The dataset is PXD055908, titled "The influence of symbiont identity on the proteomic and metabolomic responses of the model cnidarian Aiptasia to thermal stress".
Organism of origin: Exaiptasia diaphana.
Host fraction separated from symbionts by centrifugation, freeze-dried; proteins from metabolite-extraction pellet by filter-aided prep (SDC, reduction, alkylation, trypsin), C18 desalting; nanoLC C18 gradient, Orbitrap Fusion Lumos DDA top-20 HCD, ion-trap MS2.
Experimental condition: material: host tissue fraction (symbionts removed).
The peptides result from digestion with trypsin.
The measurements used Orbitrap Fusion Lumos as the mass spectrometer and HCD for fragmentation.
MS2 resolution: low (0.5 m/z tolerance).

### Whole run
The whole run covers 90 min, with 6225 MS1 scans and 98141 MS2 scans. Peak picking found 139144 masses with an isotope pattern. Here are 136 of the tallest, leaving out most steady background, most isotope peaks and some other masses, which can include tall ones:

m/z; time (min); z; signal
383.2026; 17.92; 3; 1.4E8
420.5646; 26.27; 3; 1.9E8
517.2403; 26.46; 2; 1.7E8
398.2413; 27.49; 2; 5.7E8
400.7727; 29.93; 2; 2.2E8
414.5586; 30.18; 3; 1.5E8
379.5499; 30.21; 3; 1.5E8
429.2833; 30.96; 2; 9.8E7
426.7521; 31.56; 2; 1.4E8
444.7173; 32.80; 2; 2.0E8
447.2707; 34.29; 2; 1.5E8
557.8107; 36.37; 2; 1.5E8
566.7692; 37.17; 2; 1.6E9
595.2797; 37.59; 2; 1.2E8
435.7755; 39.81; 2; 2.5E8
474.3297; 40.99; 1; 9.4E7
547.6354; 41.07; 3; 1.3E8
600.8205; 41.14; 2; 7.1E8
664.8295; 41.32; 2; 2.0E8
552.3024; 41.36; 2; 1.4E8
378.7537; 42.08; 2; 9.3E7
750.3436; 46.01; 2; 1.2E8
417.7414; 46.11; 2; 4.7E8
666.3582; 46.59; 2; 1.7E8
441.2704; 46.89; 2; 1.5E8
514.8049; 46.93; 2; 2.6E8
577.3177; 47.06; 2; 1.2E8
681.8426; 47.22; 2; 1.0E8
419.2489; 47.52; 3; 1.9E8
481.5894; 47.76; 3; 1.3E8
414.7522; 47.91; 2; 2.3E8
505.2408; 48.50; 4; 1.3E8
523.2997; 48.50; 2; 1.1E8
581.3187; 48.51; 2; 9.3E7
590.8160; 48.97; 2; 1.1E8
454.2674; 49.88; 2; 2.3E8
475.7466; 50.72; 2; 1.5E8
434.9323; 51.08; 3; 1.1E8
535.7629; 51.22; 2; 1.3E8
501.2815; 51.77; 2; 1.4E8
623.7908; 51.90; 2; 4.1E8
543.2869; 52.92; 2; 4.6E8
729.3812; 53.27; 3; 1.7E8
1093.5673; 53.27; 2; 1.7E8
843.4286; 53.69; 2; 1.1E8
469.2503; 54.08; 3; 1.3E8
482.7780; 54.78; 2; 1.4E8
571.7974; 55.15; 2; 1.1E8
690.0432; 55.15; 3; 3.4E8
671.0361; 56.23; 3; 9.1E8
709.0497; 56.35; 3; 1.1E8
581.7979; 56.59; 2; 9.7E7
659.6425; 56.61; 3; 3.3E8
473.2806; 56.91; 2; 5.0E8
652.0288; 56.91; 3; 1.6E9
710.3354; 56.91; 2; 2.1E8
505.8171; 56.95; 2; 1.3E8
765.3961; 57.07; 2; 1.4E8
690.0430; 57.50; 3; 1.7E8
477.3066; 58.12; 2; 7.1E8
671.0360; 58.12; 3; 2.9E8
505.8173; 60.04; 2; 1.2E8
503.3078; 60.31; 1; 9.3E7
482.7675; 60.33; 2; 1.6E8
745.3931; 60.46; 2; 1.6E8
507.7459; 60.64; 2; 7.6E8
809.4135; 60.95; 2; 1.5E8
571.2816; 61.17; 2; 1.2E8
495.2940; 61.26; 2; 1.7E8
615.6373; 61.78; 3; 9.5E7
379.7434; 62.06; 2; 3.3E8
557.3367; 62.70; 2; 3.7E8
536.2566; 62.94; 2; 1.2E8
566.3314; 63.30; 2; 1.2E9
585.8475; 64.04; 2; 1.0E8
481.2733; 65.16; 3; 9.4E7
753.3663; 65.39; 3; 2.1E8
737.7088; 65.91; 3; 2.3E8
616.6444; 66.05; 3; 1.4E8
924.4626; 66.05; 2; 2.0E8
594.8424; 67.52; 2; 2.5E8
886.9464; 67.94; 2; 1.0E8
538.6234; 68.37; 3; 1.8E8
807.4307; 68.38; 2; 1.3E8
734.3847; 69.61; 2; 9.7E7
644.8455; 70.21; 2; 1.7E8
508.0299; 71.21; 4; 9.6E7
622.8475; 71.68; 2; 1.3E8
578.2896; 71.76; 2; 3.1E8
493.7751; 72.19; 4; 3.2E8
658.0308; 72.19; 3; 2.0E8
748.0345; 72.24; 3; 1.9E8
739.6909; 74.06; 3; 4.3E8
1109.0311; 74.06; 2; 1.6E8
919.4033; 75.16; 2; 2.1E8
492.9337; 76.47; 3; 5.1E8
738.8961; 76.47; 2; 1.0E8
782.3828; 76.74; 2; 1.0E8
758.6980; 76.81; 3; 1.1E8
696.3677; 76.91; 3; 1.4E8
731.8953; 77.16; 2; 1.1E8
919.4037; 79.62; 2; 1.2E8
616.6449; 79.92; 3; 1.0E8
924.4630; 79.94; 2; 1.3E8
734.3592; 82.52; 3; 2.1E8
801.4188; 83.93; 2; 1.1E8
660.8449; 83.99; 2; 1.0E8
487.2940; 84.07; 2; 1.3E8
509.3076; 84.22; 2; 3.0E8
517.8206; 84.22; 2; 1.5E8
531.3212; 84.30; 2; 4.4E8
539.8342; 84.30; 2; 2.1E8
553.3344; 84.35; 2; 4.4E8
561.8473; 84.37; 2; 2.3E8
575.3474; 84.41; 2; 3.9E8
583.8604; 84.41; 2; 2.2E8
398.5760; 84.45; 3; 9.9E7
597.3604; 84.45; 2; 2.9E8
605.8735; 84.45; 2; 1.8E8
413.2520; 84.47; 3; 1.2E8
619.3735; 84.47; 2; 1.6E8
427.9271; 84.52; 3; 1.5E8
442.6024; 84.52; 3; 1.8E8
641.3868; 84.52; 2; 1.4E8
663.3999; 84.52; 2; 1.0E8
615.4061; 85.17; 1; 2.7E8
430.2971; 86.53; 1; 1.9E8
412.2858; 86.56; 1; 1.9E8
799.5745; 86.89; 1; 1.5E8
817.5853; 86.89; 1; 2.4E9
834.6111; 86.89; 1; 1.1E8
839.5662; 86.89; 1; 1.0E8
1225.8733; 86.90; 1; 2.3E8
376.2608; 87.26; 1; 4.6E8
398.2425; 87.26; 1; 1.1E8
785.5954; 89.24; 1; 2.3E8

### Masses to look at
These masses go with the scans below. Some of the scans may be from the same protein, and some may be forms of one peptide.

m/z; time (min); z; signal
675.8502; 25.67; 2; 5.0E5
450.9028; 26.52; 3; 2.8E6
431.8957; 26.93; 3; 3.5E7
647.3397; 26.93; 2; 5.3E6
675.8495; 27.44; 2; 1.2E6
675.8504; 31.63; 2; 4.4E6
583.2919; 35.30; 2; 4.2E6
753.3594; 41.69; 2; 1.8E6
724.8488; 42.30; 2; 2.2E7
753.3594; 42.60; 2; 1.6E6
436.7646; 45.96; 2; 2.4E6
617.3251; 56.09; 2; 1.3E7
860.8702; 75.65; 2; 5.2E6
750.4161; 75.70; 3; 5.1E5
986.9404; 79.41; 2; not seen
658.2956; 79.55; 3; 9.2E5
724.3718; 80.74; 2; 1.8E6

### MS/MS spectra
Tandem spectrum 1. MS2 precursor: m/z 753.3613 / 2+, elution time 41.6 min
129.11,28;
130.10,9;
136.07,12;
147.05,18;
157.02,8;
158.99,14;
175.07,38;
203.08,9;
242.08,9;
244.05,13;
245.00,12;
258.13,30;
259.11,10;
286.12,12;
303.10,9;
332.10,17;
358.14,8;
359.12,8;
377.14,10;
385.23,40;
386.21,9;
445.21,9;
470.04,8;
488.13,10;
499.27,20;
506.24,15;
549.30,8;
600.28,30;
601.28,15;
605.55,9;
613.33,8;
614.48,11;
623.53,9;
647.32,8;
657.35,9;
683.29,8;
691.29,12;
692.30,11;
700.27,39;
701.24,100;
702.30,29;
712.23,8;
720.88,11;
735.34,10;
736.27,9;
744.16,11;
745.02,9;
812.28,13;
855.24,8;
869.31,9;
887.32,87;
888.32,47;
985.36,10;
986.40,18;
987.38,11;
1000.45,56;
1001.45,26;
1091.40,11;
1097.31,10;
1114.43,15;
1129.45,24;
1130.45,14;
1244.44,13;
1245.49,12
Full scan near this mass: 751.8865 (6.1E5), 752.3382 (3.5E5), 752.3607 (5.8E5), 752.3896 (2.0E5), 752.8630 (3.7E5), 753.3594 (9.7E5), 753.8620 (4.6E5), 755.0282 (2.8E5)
Annotated peaks:
385.23 y3 +PIR
499.27 y4 +N
600.28 y5 +T
701.24 y6 +T
887.32 y7 +E[+57.0215]
1000.45 y8 +L
1129.45 y9 +E
1244.44 y10 +D
377.14 b4
506.24 b5 +E
683.29 y6-H2O
244.05 b3-H2O
359.12 b4-H2O
488.13 b5-H2O
147.05 a2
157.02 b2-H2O or y1-H2O
175.07 y1 or b2
744.16 prec-H2O++
386.21 y3 iso1
601.28 y5 iso1
702.30 y6 iso1
888.32 y7 iso1
1001.45 y8 iso1
1130.45 y9 iso1
1245.49 y10 iso1
Candidates: {"SSSDELE[+57.0215]TTNPIR": "likely, 75%", "none of these": "unlikely, 25%"}
From: 14-3-3 domain-containing protein (A0A913XFA6), if the peptide is right

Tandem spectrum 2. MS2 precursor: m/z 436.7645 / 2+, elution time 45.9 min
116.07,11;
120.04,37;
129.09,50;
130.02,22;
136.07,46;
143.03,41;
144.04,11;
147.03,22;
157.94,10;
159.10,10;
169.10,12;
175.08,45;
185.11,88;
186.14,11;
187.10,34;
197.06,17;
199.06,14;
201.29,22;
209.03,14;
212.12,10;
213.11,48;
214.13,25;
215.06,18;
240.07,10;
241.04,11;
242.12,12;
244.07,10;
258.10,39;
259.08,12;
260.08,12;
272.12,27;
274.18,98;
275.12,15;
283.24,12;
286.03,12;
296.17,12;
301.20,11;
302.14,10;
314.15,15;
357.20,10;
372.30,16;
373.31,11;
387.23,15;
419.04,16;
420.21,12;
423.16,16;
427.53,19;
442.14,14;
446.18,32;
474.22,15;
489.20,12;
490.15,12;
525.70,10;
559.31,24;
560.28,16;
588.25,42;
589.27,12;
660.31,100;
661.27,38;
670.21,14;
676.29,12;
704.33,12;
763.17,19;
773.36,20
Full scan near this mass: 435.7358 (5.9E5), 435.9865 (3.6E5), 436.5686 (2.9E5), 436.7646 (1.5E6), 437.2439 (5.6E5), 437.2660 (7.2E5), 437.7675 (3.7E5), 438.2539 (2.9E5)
Annotated peaks:
175.08 y1 +R
274.18 y2 +V
446.18 y4 +GD
559.31 y5 +L
660.31 y6 +T
773.36 y7 +L
387.23 y7++
213.11 b2 +VL
314.15 b3 +T
296.17 b3-H2O
185.11 a2
661.27 y6 iso1
Candidates: {"VLTLGDVR": "probable, 90%"}
From: Malate dehydrogenase (A0A913WYX6)

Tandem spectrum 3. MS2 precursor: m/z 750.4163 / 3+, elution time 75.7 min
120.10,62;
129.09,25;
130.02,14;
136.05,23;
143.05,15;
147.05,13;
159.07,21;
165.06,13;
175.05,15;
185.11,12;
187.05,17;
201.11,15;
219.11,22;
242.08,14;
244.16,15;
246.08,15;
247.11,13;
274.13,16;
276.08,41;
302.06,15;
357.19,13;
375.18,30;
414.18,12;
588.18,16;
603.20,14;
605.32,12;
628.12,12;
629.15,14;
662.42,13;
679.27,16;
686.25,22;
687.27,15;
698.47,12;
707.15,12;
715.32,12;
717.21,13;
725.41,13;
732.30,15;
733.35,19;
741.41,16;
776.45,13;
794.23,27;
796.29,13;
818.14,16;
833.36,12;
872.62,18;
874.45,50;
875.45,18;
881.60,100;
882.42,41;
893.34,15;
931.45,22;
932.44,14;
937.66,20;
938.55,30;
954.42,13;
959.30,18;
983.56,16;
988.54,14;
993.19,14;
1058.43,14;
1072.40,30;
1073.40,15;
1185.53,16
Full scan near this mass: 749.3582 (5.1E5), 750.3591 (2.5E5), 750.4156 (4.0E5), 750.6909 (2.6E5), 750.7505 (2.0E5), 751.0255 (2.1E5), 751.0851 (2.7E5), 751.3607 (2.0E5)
Annotated peaks:
175.05 y1 +R
715.32 y6
1185.53 y11
725.41 y13++ +TY
833.36 y15++ +NT
881.60 y16++ +P
588.18 y16+++
375.18 b3 +VFQ
874.45 b16++
931.45 b17++ +L
698.47 y6-NH3
357.19 b3-H2O
219.11 a2
120.10 Imm-F
136.05 Imm-Y
Candidates: {"VFQLPNTTYIGGDKNVLTLR": "probable, 90%"}

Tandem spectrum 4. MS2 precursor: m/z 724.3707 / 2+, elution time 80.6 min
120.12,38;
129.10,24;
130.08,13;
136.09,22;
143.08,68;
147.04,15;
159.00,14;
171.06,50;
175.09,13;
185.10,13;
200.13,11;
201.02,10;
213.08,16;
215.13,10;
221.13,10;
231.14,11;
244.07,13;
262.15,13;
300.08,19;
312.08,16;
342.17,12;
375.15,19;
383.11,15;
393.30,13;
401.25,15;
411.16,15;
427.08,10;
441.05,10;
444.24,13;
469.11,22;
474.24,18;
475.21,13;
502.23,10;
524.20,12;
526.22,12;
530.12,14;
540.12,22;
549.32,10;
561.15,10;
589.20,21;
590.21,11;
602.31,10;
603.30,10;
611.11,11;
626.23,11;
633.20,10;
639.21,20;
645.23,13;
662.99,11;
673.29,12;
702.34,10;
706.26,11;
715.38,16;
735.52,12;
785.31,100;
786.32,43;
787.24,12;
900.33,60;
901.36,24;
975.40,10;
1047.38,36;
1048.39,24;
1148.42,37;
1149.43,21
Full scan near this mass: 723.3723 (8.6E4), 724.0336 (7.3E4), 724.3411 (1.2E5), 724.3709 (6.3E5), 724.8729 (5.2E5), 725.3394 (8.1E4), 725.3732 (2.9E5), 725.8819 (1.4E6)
Annotated peaks:
147.04 y1 +K
262.15 y2 +D
375.15 y3 +L
474.24 y4 +V
589.20 y5 +D
785.31 y7 +PV
393.30 y7++
900.33 y8 +D
1047.38 y9 +F
524.20 y9++
1148.42 y10 +T
639.21 y11++ +E
171.06 b2 +GL
300.08 b3 +E
401.25 b4 +T
129.10 y1-H2O
244.07 y2-H2O
383.11 b4-H2O
530.12 b5-H2O
645.23 b6-H2O
143.08 a2
715.38 prec-H2O++
120.12 Imm-F
786.32 y7 iso1
901.36 y8 iso1
1048.39 y9 iso1
1149.43 y10 iso1
Candidates: {"GLETFDPVDVLDK": "confident, 99%"}
From: Malate dehydrogenase (A0A913WYX6)

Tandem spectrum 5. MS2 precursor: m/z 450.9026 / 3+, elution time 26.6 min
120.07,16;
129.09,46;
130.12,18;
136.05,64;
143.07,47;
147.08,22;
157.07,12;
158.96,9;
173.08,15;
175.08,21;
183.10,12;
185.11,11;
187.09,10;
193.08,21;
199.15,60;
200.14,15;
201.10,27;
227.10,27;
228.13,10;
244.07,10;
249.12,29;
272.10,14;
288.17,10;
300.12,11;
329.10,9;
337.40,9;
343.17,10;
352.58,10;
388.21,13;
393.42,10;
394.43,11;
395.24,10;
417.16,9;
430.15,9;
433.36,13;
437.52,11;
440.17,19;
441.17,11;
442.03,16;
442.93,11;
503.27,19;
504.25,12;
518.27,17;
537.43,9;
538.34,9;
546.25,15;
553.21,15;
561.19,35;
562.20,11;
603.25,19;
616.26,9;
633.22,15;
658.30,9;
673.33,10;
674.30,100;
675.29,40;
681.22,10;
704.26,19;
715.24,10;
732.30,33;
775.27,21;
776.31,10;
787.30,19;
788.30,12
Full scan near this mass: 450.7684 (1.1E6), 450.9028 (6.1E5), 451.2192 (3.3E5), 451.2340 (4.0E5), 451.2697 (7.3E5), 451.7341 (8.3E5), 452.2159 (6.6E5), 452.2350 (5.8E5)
Annotated peaks:
147.08 y1 +K
633.22 y5
704.26 y6 +A
352.58 y6++
129.09 y1-H2O
249.12 a2
388.21 y7++ or b8++
775.27 y7 or b8
136.05 Imm-Y
Candidates: {"YLAEVAAGDE[+57.0215]KK": "possible, 40%", "YLAEVAAGD[+57.0215]EKK": "unlikely, 25%", "YLAEVAAGDEK[+57.0215]K": "unlikely, 5%", "none of these": "unlikely, 30%"}
These differ only in where the modification sits.
From: 14-3-3 domain-containing protein (A0A913XFA6), if the peptide is right

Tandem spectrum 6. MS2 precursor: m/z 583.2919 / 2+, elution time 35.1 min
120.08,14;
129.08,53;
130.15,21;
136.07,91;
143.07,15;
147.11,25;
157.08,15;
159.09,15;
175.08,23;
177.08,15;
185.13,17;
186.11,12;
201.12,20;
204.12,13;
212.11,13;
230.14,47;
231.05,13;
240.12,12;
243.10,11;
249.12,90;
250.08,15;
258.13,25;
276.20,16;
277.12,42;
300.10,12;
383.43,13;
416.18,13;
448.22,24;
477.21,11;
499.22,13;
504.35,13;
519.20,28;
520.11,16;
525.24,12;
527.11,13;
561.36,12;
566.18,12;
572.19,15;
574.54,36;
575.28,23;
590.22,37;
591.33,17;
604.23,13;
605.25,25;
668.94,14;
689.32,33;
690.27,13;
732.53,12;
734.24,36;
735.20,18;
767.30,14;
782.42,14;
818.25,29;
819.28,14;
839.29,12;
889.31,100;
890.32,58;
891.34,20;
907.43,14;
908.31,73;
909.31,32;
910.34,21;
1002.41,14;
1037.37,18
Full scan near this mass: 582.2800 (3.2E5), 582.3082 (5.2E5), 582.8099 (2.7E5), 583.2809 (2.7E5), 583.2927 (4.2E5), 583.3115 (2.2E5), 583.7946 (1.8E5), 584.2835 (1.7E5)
Annotated peaks:
147.11 y1 +K
276.20 y2 +E
448.22 y4 +GD
519.20 y5 +A
590.22 y6 +A
689.32 y7 +V
818.25 y8 +E
889.31 y9 +A
1002.41 y10 +L
277.12 b2 +YL
477.21 b4 +AE
129.08 y1-H2O
258.13 y2-H2O
572.19 y6-H2O
249.12 a2
574.54 prec-H2O++
591.33 y6 iso1
690.27 y7 iso1
819.28 y8 iso1
Candidates: {"YLAEVAAGDEK": "confident, 99%"}
From: 14-3-3 domain-containing protein (A0A913XFA6)

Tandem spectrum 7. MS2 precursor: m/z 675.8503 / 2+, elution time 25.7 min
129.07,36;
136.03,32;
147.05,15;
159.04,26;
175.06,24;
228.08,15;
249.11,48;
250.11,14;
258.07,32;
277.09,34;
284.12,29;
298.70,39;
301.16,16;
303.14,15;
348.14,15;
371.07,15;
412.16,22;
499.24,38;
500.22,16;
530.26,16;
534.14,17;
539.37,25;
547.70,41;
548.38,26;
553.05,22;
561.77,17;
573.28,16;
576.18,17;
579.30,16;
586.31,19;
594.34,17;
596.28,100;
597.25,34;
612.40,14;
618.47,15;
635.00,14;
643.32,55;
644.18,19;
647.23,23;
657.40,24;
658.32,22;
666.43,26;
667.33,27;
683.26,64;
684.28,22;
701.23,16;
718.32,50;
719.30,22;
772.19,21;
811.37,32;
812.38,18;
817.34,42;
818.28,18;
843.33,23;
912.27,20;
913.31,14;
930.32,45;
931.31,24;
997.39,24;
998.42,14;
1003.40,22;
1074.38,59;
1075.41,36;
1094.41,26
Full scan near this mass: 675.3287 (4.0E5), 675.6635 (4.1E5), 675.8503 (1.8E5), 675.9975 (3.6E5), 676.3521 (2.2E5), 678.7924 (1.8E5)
Against scan 6, this peptide measures about 185.12 Da heavier. Recurring here: scan 6's b2 and y1. Moved by the same mass: that scan's y8 to 1003.40 (y9 here), y9 to 1074.38 (y10 here).
Annotated peaks:
147.05 y1 +K
576.18 y5
647.23 y6 +A
718.32 y7 +A
817.34 y8 +V
1003.40 y9 +E[+57.0215]
1074.38 y10 +A
277.09 b2 +YL
348.14 b3 +A
534.14 b4 +E[+57.0215]
129.07 y1-H2O
701.23 y7-NH3
249.11 a2
719.30 y7 iso1
818.28 y8 iso1
1075.41 y10 iso1
Candidates: {"YLAE[+57.0215]VAAGDEKK": "probable, 90%"}
From: 14-3-3 domain-containing protein (A0A913XFA6)

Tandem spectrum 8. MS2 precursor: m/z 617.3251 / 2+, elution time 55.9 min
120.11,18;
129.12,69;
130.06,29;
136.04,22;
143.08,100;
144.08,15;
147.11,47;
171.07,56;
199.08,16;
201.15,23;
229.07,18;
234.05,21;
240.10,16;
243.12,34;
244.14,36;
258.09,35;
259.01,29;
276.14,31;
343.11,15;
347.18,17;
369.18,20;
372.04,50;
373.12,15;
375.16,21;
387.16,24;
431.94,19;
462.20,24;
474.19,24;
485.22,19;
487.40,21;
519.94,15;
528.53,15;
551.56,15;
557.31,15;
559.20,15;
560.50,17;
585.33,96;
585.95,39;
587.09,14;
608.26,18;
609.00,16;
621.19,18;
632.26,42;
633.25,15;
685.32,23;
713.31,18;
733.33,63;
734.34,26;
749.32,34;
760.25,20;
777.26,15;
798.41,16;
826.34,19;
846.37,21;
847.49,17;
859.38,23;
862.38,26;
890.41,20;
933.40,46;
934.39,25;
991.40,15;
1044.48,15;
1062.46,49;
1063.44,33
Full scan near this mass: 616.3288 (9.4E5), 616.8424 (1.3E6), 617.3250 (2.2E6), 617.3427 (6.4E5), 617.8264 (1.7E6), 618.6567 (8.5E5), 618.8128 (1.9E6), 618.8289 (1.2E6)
Annotated peaks:
147.11 y1 +K
276.14 y2 +E
375.16 y3 +V
474.19 y4 +V
621.19 y5 +M[+15.9949]
749.32 y6 +K
862.38 y7 +L
431.94 y7++
991.40 y8 +E
243.12 b2 +[+42.0106]-AE
372.04 b3 +E
485.22 b4 +L
760.25 b6 +KM[+15.9949]
859.38 b7 +V
258.09 y2-H2O
608.26 prec-H2O++
373.12 b3 iso1
Candidates: {"[+42.0106]-AEELKM[+15.9949]VVEK": "confident, 99%"}
From: 14-3-3 domain-containing protein (A0A913XFA6)

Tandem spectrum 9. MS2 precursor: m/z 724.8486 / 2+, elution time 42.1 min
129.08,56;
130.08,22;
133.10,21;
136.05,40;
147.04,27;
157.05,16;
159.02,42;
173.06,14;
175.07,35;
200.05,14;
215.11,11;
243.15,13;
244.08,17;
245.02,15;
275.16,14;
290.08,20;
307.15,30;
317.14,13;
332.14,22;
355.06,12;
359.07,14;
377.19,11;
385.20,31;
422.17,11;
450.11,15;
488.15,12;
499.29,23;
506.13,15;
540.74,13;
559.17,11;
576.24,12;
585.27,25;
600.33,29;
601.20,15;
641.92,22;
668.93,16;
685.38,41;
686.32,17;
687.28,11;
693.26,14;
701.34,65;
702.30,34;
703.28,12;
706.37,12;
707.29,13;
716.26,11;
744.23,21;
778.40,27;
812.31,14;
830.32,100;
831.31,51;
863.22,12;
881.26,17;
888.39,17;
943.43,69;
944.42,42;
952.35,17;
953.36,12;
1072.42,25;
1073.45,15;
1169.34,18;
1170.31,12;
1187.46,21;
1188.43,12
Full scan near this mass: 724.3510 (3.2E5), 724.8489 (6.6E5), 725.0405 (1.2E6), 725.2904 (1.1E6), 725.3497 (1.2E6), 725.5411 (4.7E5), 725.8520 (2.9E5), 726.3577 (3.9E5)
Annotated peaks:
385.20 y3 +PIR
499.29 y4 +N
600.33 y5 +T
701.34 y6 +T
830.32 y7 +E
943.43 y8 +L
1072.42 y9 +E
1187.46 y10 +D
377.19 b4
506.13 b5 +E
244.08 b3-H2O
359.07 b4-H2O
488.15 b5-H2O
147.04 a2
157.05 b2-H2O or y1-H2O
175.07 y1 or b2
702.30 y6 iso1
831.31 y7 iso1
944.42 y8 iso1
1073.45 y9 iso1
1188.43 y10 iso1
Candidates: {"SSSDELETTNPIR": "confident, 99%"}
From: 14-3-3 domain-containing protein (A0A913XFA6)

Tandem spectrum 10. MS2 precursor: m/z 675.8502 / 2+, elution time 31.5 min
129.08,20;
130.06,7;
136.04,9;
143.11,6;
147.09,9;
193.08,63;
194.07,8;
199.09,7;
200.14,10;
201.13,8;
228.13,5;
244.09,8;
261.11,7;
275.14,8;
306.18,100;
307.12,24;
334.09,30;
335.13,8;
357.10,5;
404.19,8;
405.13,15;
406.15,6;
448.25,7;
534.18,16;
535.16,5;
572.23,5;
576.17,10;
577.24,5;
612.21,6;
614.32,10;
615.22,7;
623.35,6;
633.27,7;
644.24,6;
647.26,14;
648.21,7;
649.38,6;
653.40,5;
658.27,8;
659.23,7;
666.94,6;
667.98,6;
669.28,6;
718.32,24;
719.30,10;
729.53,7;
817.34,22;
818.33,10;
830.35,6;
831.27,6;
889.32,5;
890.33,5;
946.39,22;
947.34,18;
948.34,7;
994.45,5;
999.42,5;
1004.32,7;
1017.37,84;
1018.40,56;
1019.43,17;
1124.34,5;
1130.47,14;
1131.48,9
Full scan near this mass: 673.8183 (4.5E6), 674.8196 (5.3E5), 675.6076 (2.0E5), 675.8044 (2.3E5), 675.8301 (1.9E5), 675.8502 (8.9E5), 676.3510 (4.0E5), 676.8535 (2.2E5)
The same precursor as scan 7, but 6 min later. A modification may sit on another residue here, which would move the fragments between the two sites. Recurring here: scan 7's b4, y1, y5, y6, y7 and y8.
Annotated peaks:
147.09 y1 +K
275.14 y2 +K
404.19 y3 +E
576.17 y5 +GD
647.26 y6 +A
718.32 y7 +A
817.34 y8 +V
946.39 y9 +E
1017.37 y10 +A
1130.47 y11 +L
334.09 b2 +[+57.0215]-YL
405.13 b3 +A
534.18 b4 +E
633.27 b5 +V
129.08 y1-H2O
999.42 y10-H2O
193.08 a1
306.18 a2
666.94 prec-H2O++
136.04 Imm-Y
535.16 b4 iso1
577.24 y5 iso1
648.21 y6 iso1
719.30 y7 iso1
818.33 y8 iso1
1018.40 y10 iso1
1131.48 y11 iso1
Candidates: {"[+57.0215]-YLAEVAAGDEKK": "likely, 80%", "none of these": "unlikely, 20%"}
From: 14-3-3 domain-containing protein (A0A913XFA6), if the peptide is right

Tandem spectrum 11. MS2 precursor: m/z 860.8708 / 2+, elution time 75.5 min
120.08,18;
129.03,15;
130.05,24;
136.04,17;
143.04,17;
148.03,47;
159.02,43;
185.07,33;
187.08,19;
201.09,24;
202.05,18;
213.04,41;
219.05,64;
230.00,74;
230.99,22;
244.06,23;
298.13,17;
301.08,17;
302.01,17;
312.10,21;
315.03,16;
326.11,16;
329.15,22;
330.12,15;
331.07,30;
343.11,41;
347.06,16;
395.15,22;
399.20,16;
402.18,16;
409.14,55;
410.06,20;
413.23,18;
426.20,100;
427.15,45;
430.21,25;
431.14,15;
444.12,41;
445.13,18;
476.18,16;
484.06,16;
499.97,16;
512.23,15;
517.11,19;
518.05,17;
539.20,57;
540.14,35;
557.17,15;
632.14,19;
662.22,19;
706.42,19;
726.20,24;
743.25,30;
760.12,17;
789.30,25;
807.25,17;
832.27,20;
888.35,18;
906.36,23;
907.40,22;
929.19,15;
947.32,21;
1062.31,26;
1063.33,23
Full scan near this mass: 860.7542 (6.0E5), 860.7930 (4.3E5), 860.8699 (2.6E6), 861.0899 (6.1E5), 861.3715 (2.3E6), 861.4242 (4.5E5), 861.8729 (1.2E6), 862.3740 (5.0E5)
Annotated peaks:
148.03 y1 +E
219.05 y2 +A
347.06 y3 +Q
230.00 b2 +DN
343.11 b3 +L
444.12 b4 +T
557.17 b5 +L
743.25 b6 +W
213.04 b2-NH3
326.11 b3-NH3
426.20 b4-H2O
539.20 b5-H2O
726.20 b6-NH3
315.03 a3
159.02 Imm-W
Candidates: {"DNLTLWNSEADDQAE": "confident, 99%"}
From: 14-3-3 domain-containing protein (A0A913XFA6)

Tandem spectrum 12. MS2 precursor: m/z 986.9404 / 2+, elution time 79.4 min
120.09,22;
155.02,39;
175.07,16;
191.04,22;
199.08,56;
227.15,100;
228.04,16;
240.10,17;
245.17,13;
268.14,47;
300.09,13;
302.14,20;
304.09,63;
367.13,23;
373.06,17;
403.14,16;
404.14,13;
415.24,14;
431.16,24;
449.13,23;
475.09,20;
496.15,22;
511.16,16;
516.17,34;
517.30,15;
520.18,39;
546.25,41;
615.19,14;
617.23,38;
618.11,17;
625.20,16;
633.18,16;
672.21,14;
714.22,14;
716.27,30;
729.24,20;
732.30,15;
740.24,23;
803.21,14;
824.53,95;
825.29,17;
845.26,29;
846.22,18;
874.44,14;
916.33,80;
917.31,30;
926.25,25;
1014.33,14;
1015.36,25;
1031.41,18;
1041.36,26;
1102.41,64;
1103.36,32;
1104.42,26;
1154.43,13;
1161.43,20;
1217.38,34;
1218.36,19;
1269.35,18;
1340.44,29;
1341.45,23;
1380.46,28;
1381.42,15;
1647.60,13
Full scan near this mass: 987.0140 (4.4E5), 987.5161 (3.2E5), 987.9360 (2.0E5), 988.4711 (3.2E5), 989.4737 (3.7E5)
Annotated peaks:
367.13 y3 +GYK
496.15 y4 +E
625.20 y5 +E
740.24 y6 +D
926.25 y8 +SV
1041.36 y9 +D
1154.43 y10 +L
1269.35 y11 +D
1340.44 y12 +A
449.13 b4
520.18 b5 +A
633.18 b6 +I
431.16 b4-H2O
615.19 b6-H2O
191.04 a2
120.09 Imm-F
1341.45 y12 iso1
Candidates: {"AFDDAIADLDSVDEEGYK": "confident, 99%"}
From: 14-3-3 domain-containing protein (A0A913XFA6)

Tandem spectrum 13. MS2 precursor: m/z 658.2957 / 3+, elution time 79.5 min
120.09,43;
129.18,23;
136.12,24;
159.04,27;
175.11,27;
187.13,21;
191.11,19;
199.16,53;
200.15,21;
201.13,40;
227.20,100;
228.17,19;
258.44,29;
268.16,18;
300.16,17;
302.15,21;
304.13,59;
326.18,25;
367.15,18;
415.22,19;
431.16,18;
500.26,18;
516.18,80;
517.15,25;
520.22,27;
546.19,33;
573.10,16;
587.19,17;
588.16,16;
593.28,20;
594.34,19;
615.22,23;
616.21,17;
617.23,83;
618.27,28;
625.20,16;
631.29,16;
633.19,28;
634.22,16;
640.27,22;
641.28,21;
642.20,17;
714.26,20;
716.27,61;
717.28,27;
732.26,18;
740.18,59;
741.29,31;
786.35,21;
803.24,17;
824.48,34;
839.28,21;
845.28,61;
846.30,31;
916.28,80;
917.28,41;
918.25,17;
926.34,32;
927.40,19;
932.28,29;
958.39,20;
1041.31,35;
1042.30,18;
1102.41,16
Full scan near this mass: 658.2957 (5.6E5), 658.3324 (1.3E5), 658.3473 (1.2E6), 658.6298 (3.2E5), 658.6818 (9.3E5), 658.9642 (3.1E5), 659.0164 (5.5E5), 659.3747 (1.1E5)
Same neutral mass as scan 12, at another charge and at about the same time. The peaks in common include that scan's b5, b6, y3, y5, y6, y8 and y9.
Annotated peaks:
367.15 y3 +GYK
625.20 y5 +EE
740.18 y6 +D
839.28 y7 +V
926.34 y8 +S
1041.31 y9 +D
520.22 b5
633.19 b6 +I
932.28 b9 +ADL
617.23 b12++ +DSV
431.16 b4-H2O
615.22 b6-H2O
191.11 a2
120.09 Imm-F
136.12 Imm-Y
741.29 y6 iso1
927.40 y8 iso1
1042.30 y9 iso1
Candidates: {"AFDDAIADLDSVDEEGYK": "probable, 90%"}
From: 14-3-3 domain-containing protein (A0A913XFA6)

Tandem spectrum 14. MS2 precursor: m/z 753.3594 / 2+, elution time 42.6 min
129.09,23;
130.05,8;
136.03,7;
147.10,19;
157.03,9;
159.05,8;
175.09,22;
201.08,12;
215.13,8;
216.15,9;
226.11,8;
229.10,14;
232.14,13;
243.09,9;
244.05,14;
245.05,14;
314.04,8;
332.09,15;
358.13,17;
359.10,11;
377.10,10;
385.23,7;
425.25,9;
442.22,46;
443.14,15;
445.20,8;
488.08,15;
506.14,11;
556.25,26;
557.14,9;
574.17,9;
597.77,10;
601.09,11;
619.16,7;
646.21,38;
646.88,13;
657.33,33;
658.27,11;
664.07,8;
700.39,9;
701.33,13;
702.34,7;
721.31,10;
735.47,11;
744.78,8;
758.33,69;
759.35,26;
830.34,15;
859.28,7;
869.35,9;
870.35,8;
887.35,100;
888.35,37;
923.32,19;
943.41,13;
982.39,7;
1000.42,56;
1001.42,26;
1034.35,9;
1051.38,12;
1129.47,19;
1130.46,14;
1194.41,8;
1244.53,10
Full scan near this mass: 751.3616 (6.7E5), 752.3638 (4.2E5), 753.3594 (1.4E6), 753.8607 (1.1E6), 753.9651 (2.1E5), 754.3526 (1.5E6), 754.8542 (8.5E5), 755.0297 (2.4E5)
Annotated peaks: no assignments
Candidates: none found

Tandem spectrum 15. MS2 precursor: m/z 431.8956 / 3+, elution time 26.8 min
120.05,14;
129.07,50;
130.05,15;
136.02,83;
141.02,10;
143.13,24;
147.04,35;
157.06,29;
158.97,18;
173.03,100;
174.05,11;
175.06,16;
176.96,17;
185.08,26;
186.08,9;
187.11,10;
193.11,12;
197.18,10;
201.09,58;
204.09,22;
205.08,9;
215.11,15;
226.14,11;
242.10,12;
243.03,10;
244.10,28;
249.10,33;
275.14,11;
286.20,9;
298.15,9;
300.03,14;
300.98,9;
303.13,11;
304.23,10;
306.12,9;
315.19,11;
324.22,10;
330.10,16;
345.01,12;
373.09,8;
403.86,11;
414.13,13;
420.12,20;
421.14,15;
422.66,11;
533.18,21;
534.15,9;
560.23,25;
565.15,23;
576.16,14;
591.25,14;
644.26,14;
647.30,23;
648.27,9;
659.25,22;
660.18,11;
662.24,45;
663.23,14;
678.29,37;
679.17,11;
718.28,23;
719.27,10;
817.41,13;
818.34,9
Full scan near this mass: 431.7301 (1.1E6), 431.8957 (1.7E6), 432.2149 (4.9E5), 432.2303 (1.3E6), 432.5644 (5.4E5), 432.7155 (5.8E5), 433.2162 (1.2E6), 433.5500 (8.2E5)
Annotated peaks:
147.04 y1 +K
275.14 y2 +K
817.41 y8
129.07 y1-H2O
330.10 b3-H2O
249.10 a2
324.22 y6++ or b6++
576.16 y5 or b5
647.30 y6 or b6
718.28 y7 or b7
136.02 Imm-Y
Candidates: {"YLAEVAAGDEKK": "confident, 99%"}
From: 14-3-3 domain-containing protein (A0A913XFA6)

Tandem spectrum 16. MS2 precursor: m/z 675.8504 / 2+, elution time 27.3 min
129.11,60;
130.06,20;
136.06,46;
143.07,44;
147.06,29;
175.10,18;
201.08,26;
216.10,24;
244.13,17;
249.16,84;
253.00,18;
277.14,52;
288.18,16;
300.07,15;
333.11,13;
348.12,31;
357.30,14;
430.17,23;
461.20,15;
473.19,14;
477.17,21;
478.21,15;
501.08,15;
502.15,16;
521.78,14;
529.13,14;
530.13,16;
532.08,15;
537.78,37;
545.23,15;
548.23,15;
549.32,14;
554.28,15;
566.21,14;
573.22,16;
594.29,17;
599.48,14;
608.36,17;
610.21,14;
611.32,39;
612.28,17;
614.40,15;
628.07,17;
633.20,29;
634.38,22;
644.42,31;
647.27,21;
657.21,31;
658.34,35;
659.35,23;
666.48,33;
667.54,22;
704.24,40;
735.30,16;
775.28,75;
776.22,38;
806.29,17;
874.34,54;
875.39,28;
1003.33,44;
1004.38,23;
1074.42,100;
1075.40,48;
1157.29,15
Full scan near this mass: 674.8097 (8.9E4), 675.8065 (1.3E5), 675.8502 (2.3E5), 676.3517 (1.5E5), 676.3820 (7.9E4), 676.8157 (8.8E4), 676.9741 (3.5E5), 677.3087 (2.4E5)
Same precursor as scan 7, but 2 min later. A modification may sit on another residue here, which would move the fragments between the two sites. Shared peaks include scan 7's b2, b3, y1, y9 and y10.
Annotated peaks:
147.06 y1 +K
461.20 y3 +E[+57.0215]K
633.20 y5 +GD
704.24 y6 +A
775.28 y7 +A
874.34 y8 +V
1003.33 y9 +E
502.15 y9++
1074.42 y10 +A
537.78 y10++
277.14 b2 +YL
348.12 b3 +A
477.17 b4 +E
647.27 b6 +VA
249.16 a2
548.23 a5
666.48 prec-H2O++
776.22 y7 iso1
875.39 y8 iso1
1004.38 y9 iso1
1075.40 y10 iso1
Candidates: {"YLAEVAAGDE[+57.0215]KK": "possible, 60%", "YLAEVAAGDEK[+57.0215]K": "unlikely, 10%", "none of these": "unlikely, 30%"}
These differ only in where the modification sits.
From: 14-3-3 domain-containing protein (A0A913XFA6), if the peptide is right

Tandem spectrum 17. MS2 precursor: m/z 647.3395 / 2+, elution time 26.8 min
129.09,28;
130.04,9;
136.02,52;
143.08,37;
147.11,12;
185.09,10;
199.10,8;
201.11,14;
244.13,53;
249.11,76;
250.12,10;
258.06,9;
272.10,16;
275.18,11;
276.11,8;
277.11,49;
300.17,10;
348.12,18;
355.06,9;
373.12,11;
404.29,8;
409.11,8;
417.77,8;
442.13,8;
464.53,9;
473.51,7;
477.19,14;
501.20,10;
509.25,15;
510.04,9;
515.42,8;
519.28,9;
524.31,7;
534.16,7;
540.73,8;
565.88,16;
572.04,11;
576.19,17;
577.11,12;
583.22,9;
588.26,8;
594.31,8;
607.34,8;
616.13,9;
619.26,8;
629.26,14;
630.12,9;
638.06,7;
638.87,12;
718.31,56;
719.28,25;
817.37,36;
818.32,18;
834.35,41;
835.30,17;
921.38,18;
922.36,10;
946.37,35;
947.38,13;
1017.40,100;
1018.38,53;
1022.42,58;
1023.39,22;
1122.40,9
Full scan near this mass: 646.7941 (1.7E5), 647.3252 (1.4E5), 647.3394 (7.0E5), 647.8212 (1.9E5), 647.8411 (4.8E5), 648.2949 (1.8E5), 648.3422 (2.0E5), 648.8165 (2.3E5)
The same neutral mass as scan 15, in a different charge state and at about the same time. The peaks in common include that scan's y1, y2 and y8.
Annotated peaks:
147.11 y1 +K
275.18 y2 +K
404.29 y3 +E
519.28 y4 +D
718.31 y7 +AAG
817.37 y8 +V
409.11 y8++
946.37 y9 +E
1017.40 y10 +A
509.25 y10++
565.88 y11++ +L
277.11 b2 +YL
348.12 b3 +A
477.19 b4 +E
258.06 y2-NH3
501.20 y4-H2O
249.11 a2
619.26 a6
576.19 y5 or b5
629.26 b6-H2O or y6-H2O
719.28 y7 iso1
818.32 y8 iso1
947.38 y9 iso1
1018.38 y10 iso1
Candidates: {"YLAEVAAGDEKK": "confident, 99%"}
From: 14-3-3 domain-containing protein (A0A913XFA6)

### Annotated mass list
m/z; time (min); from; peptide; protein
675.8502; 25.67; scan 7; YLAE[+57.0215]VAAGDEKK; 14-3-3 domain-containing protein (A0A913XFA6)
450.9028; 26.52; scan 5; YLAEVAAGDE[+57.0215]KK (only a guess); 14-3-3 domain-containing protein (A0A913XFA6), if the peptide is right
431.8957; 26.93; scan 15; YLAEVAAGDEKK; 14-3-3 domain-containing protein (A0A913XFA6)
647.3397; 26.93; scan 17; YLAEVAAGDEKK; 14-3-3 domain-containing protein (A0A913XFA6)
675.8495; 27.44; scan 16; YLAEVAAGDE[+57.0215]KK (uncertain); 14-3-3 domain-containing protein (A0A913XFA6), if the peptide is right
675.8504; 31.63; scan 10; [+57.0215]-YLAEVAAGDEKK (uncertain); 14-3-3 domain-containing protein (A0A913XFA6), if the peptide is right
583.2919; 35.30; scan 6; YLAEVAAGDEK; 14-3-3 domain-containing protein (A0A913XFA6)
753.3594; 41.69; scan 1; SSSDELE[+57.0215]TTNPIR (uncertain); 14-3-3 domain-containing protein (A0A913XFA6), if the peptide is right
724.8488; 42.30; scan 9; SSSDELETTNPIR; 14-3-3 domain-containing protein (A0A913XFA6)
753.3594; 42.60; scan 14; unassigned; -
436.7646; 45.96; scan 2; VLTLGDVR; Malate dehydrogenase (A0A913WYX6)
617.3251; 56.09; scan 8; [+42.0106]-AEELKM[+15.9949]VVEK; 14-3-3 domain-containing protein (A0A913XFA6)
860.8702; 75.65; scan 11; DNLTLWNSEADDQAE; 14-3-3 domain-containing protein (A0A913XFA6)
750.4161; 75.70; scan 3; VFQLPNTTYIGGDKNVLTLR; -
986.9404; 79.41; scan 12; AFDDAIADLDSVDEEGYK; 14-3-3 domain-containing protein (A0A913XFA6)
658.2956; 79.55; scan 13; AFDDAIADLDSVDEEGYK; 14-3-3 domain-containing protein (A0A913XFA6)
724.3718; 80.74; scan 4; GLETFDPVDVLDK; Malate dehydrogenase (A0A913WYX6)

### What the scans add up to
- Scans 2 and 4: 2 peptides of Malate dehydrogenase (A0A913WYX6). These scans cover residues 58-65 and 231-243 of its 382 residues.
- Scans 6, 7, 8, 9, 11, 12, 13, 15 and 17: 6 peptides of 14-3-3 domain-containing protein (A0A913XFA6). These scans cover residues 2-11, 135-146, 161-173, 201-218 and 229-243 of its 243 residues. Scans 1, 5, 10 and 16 may belong here too.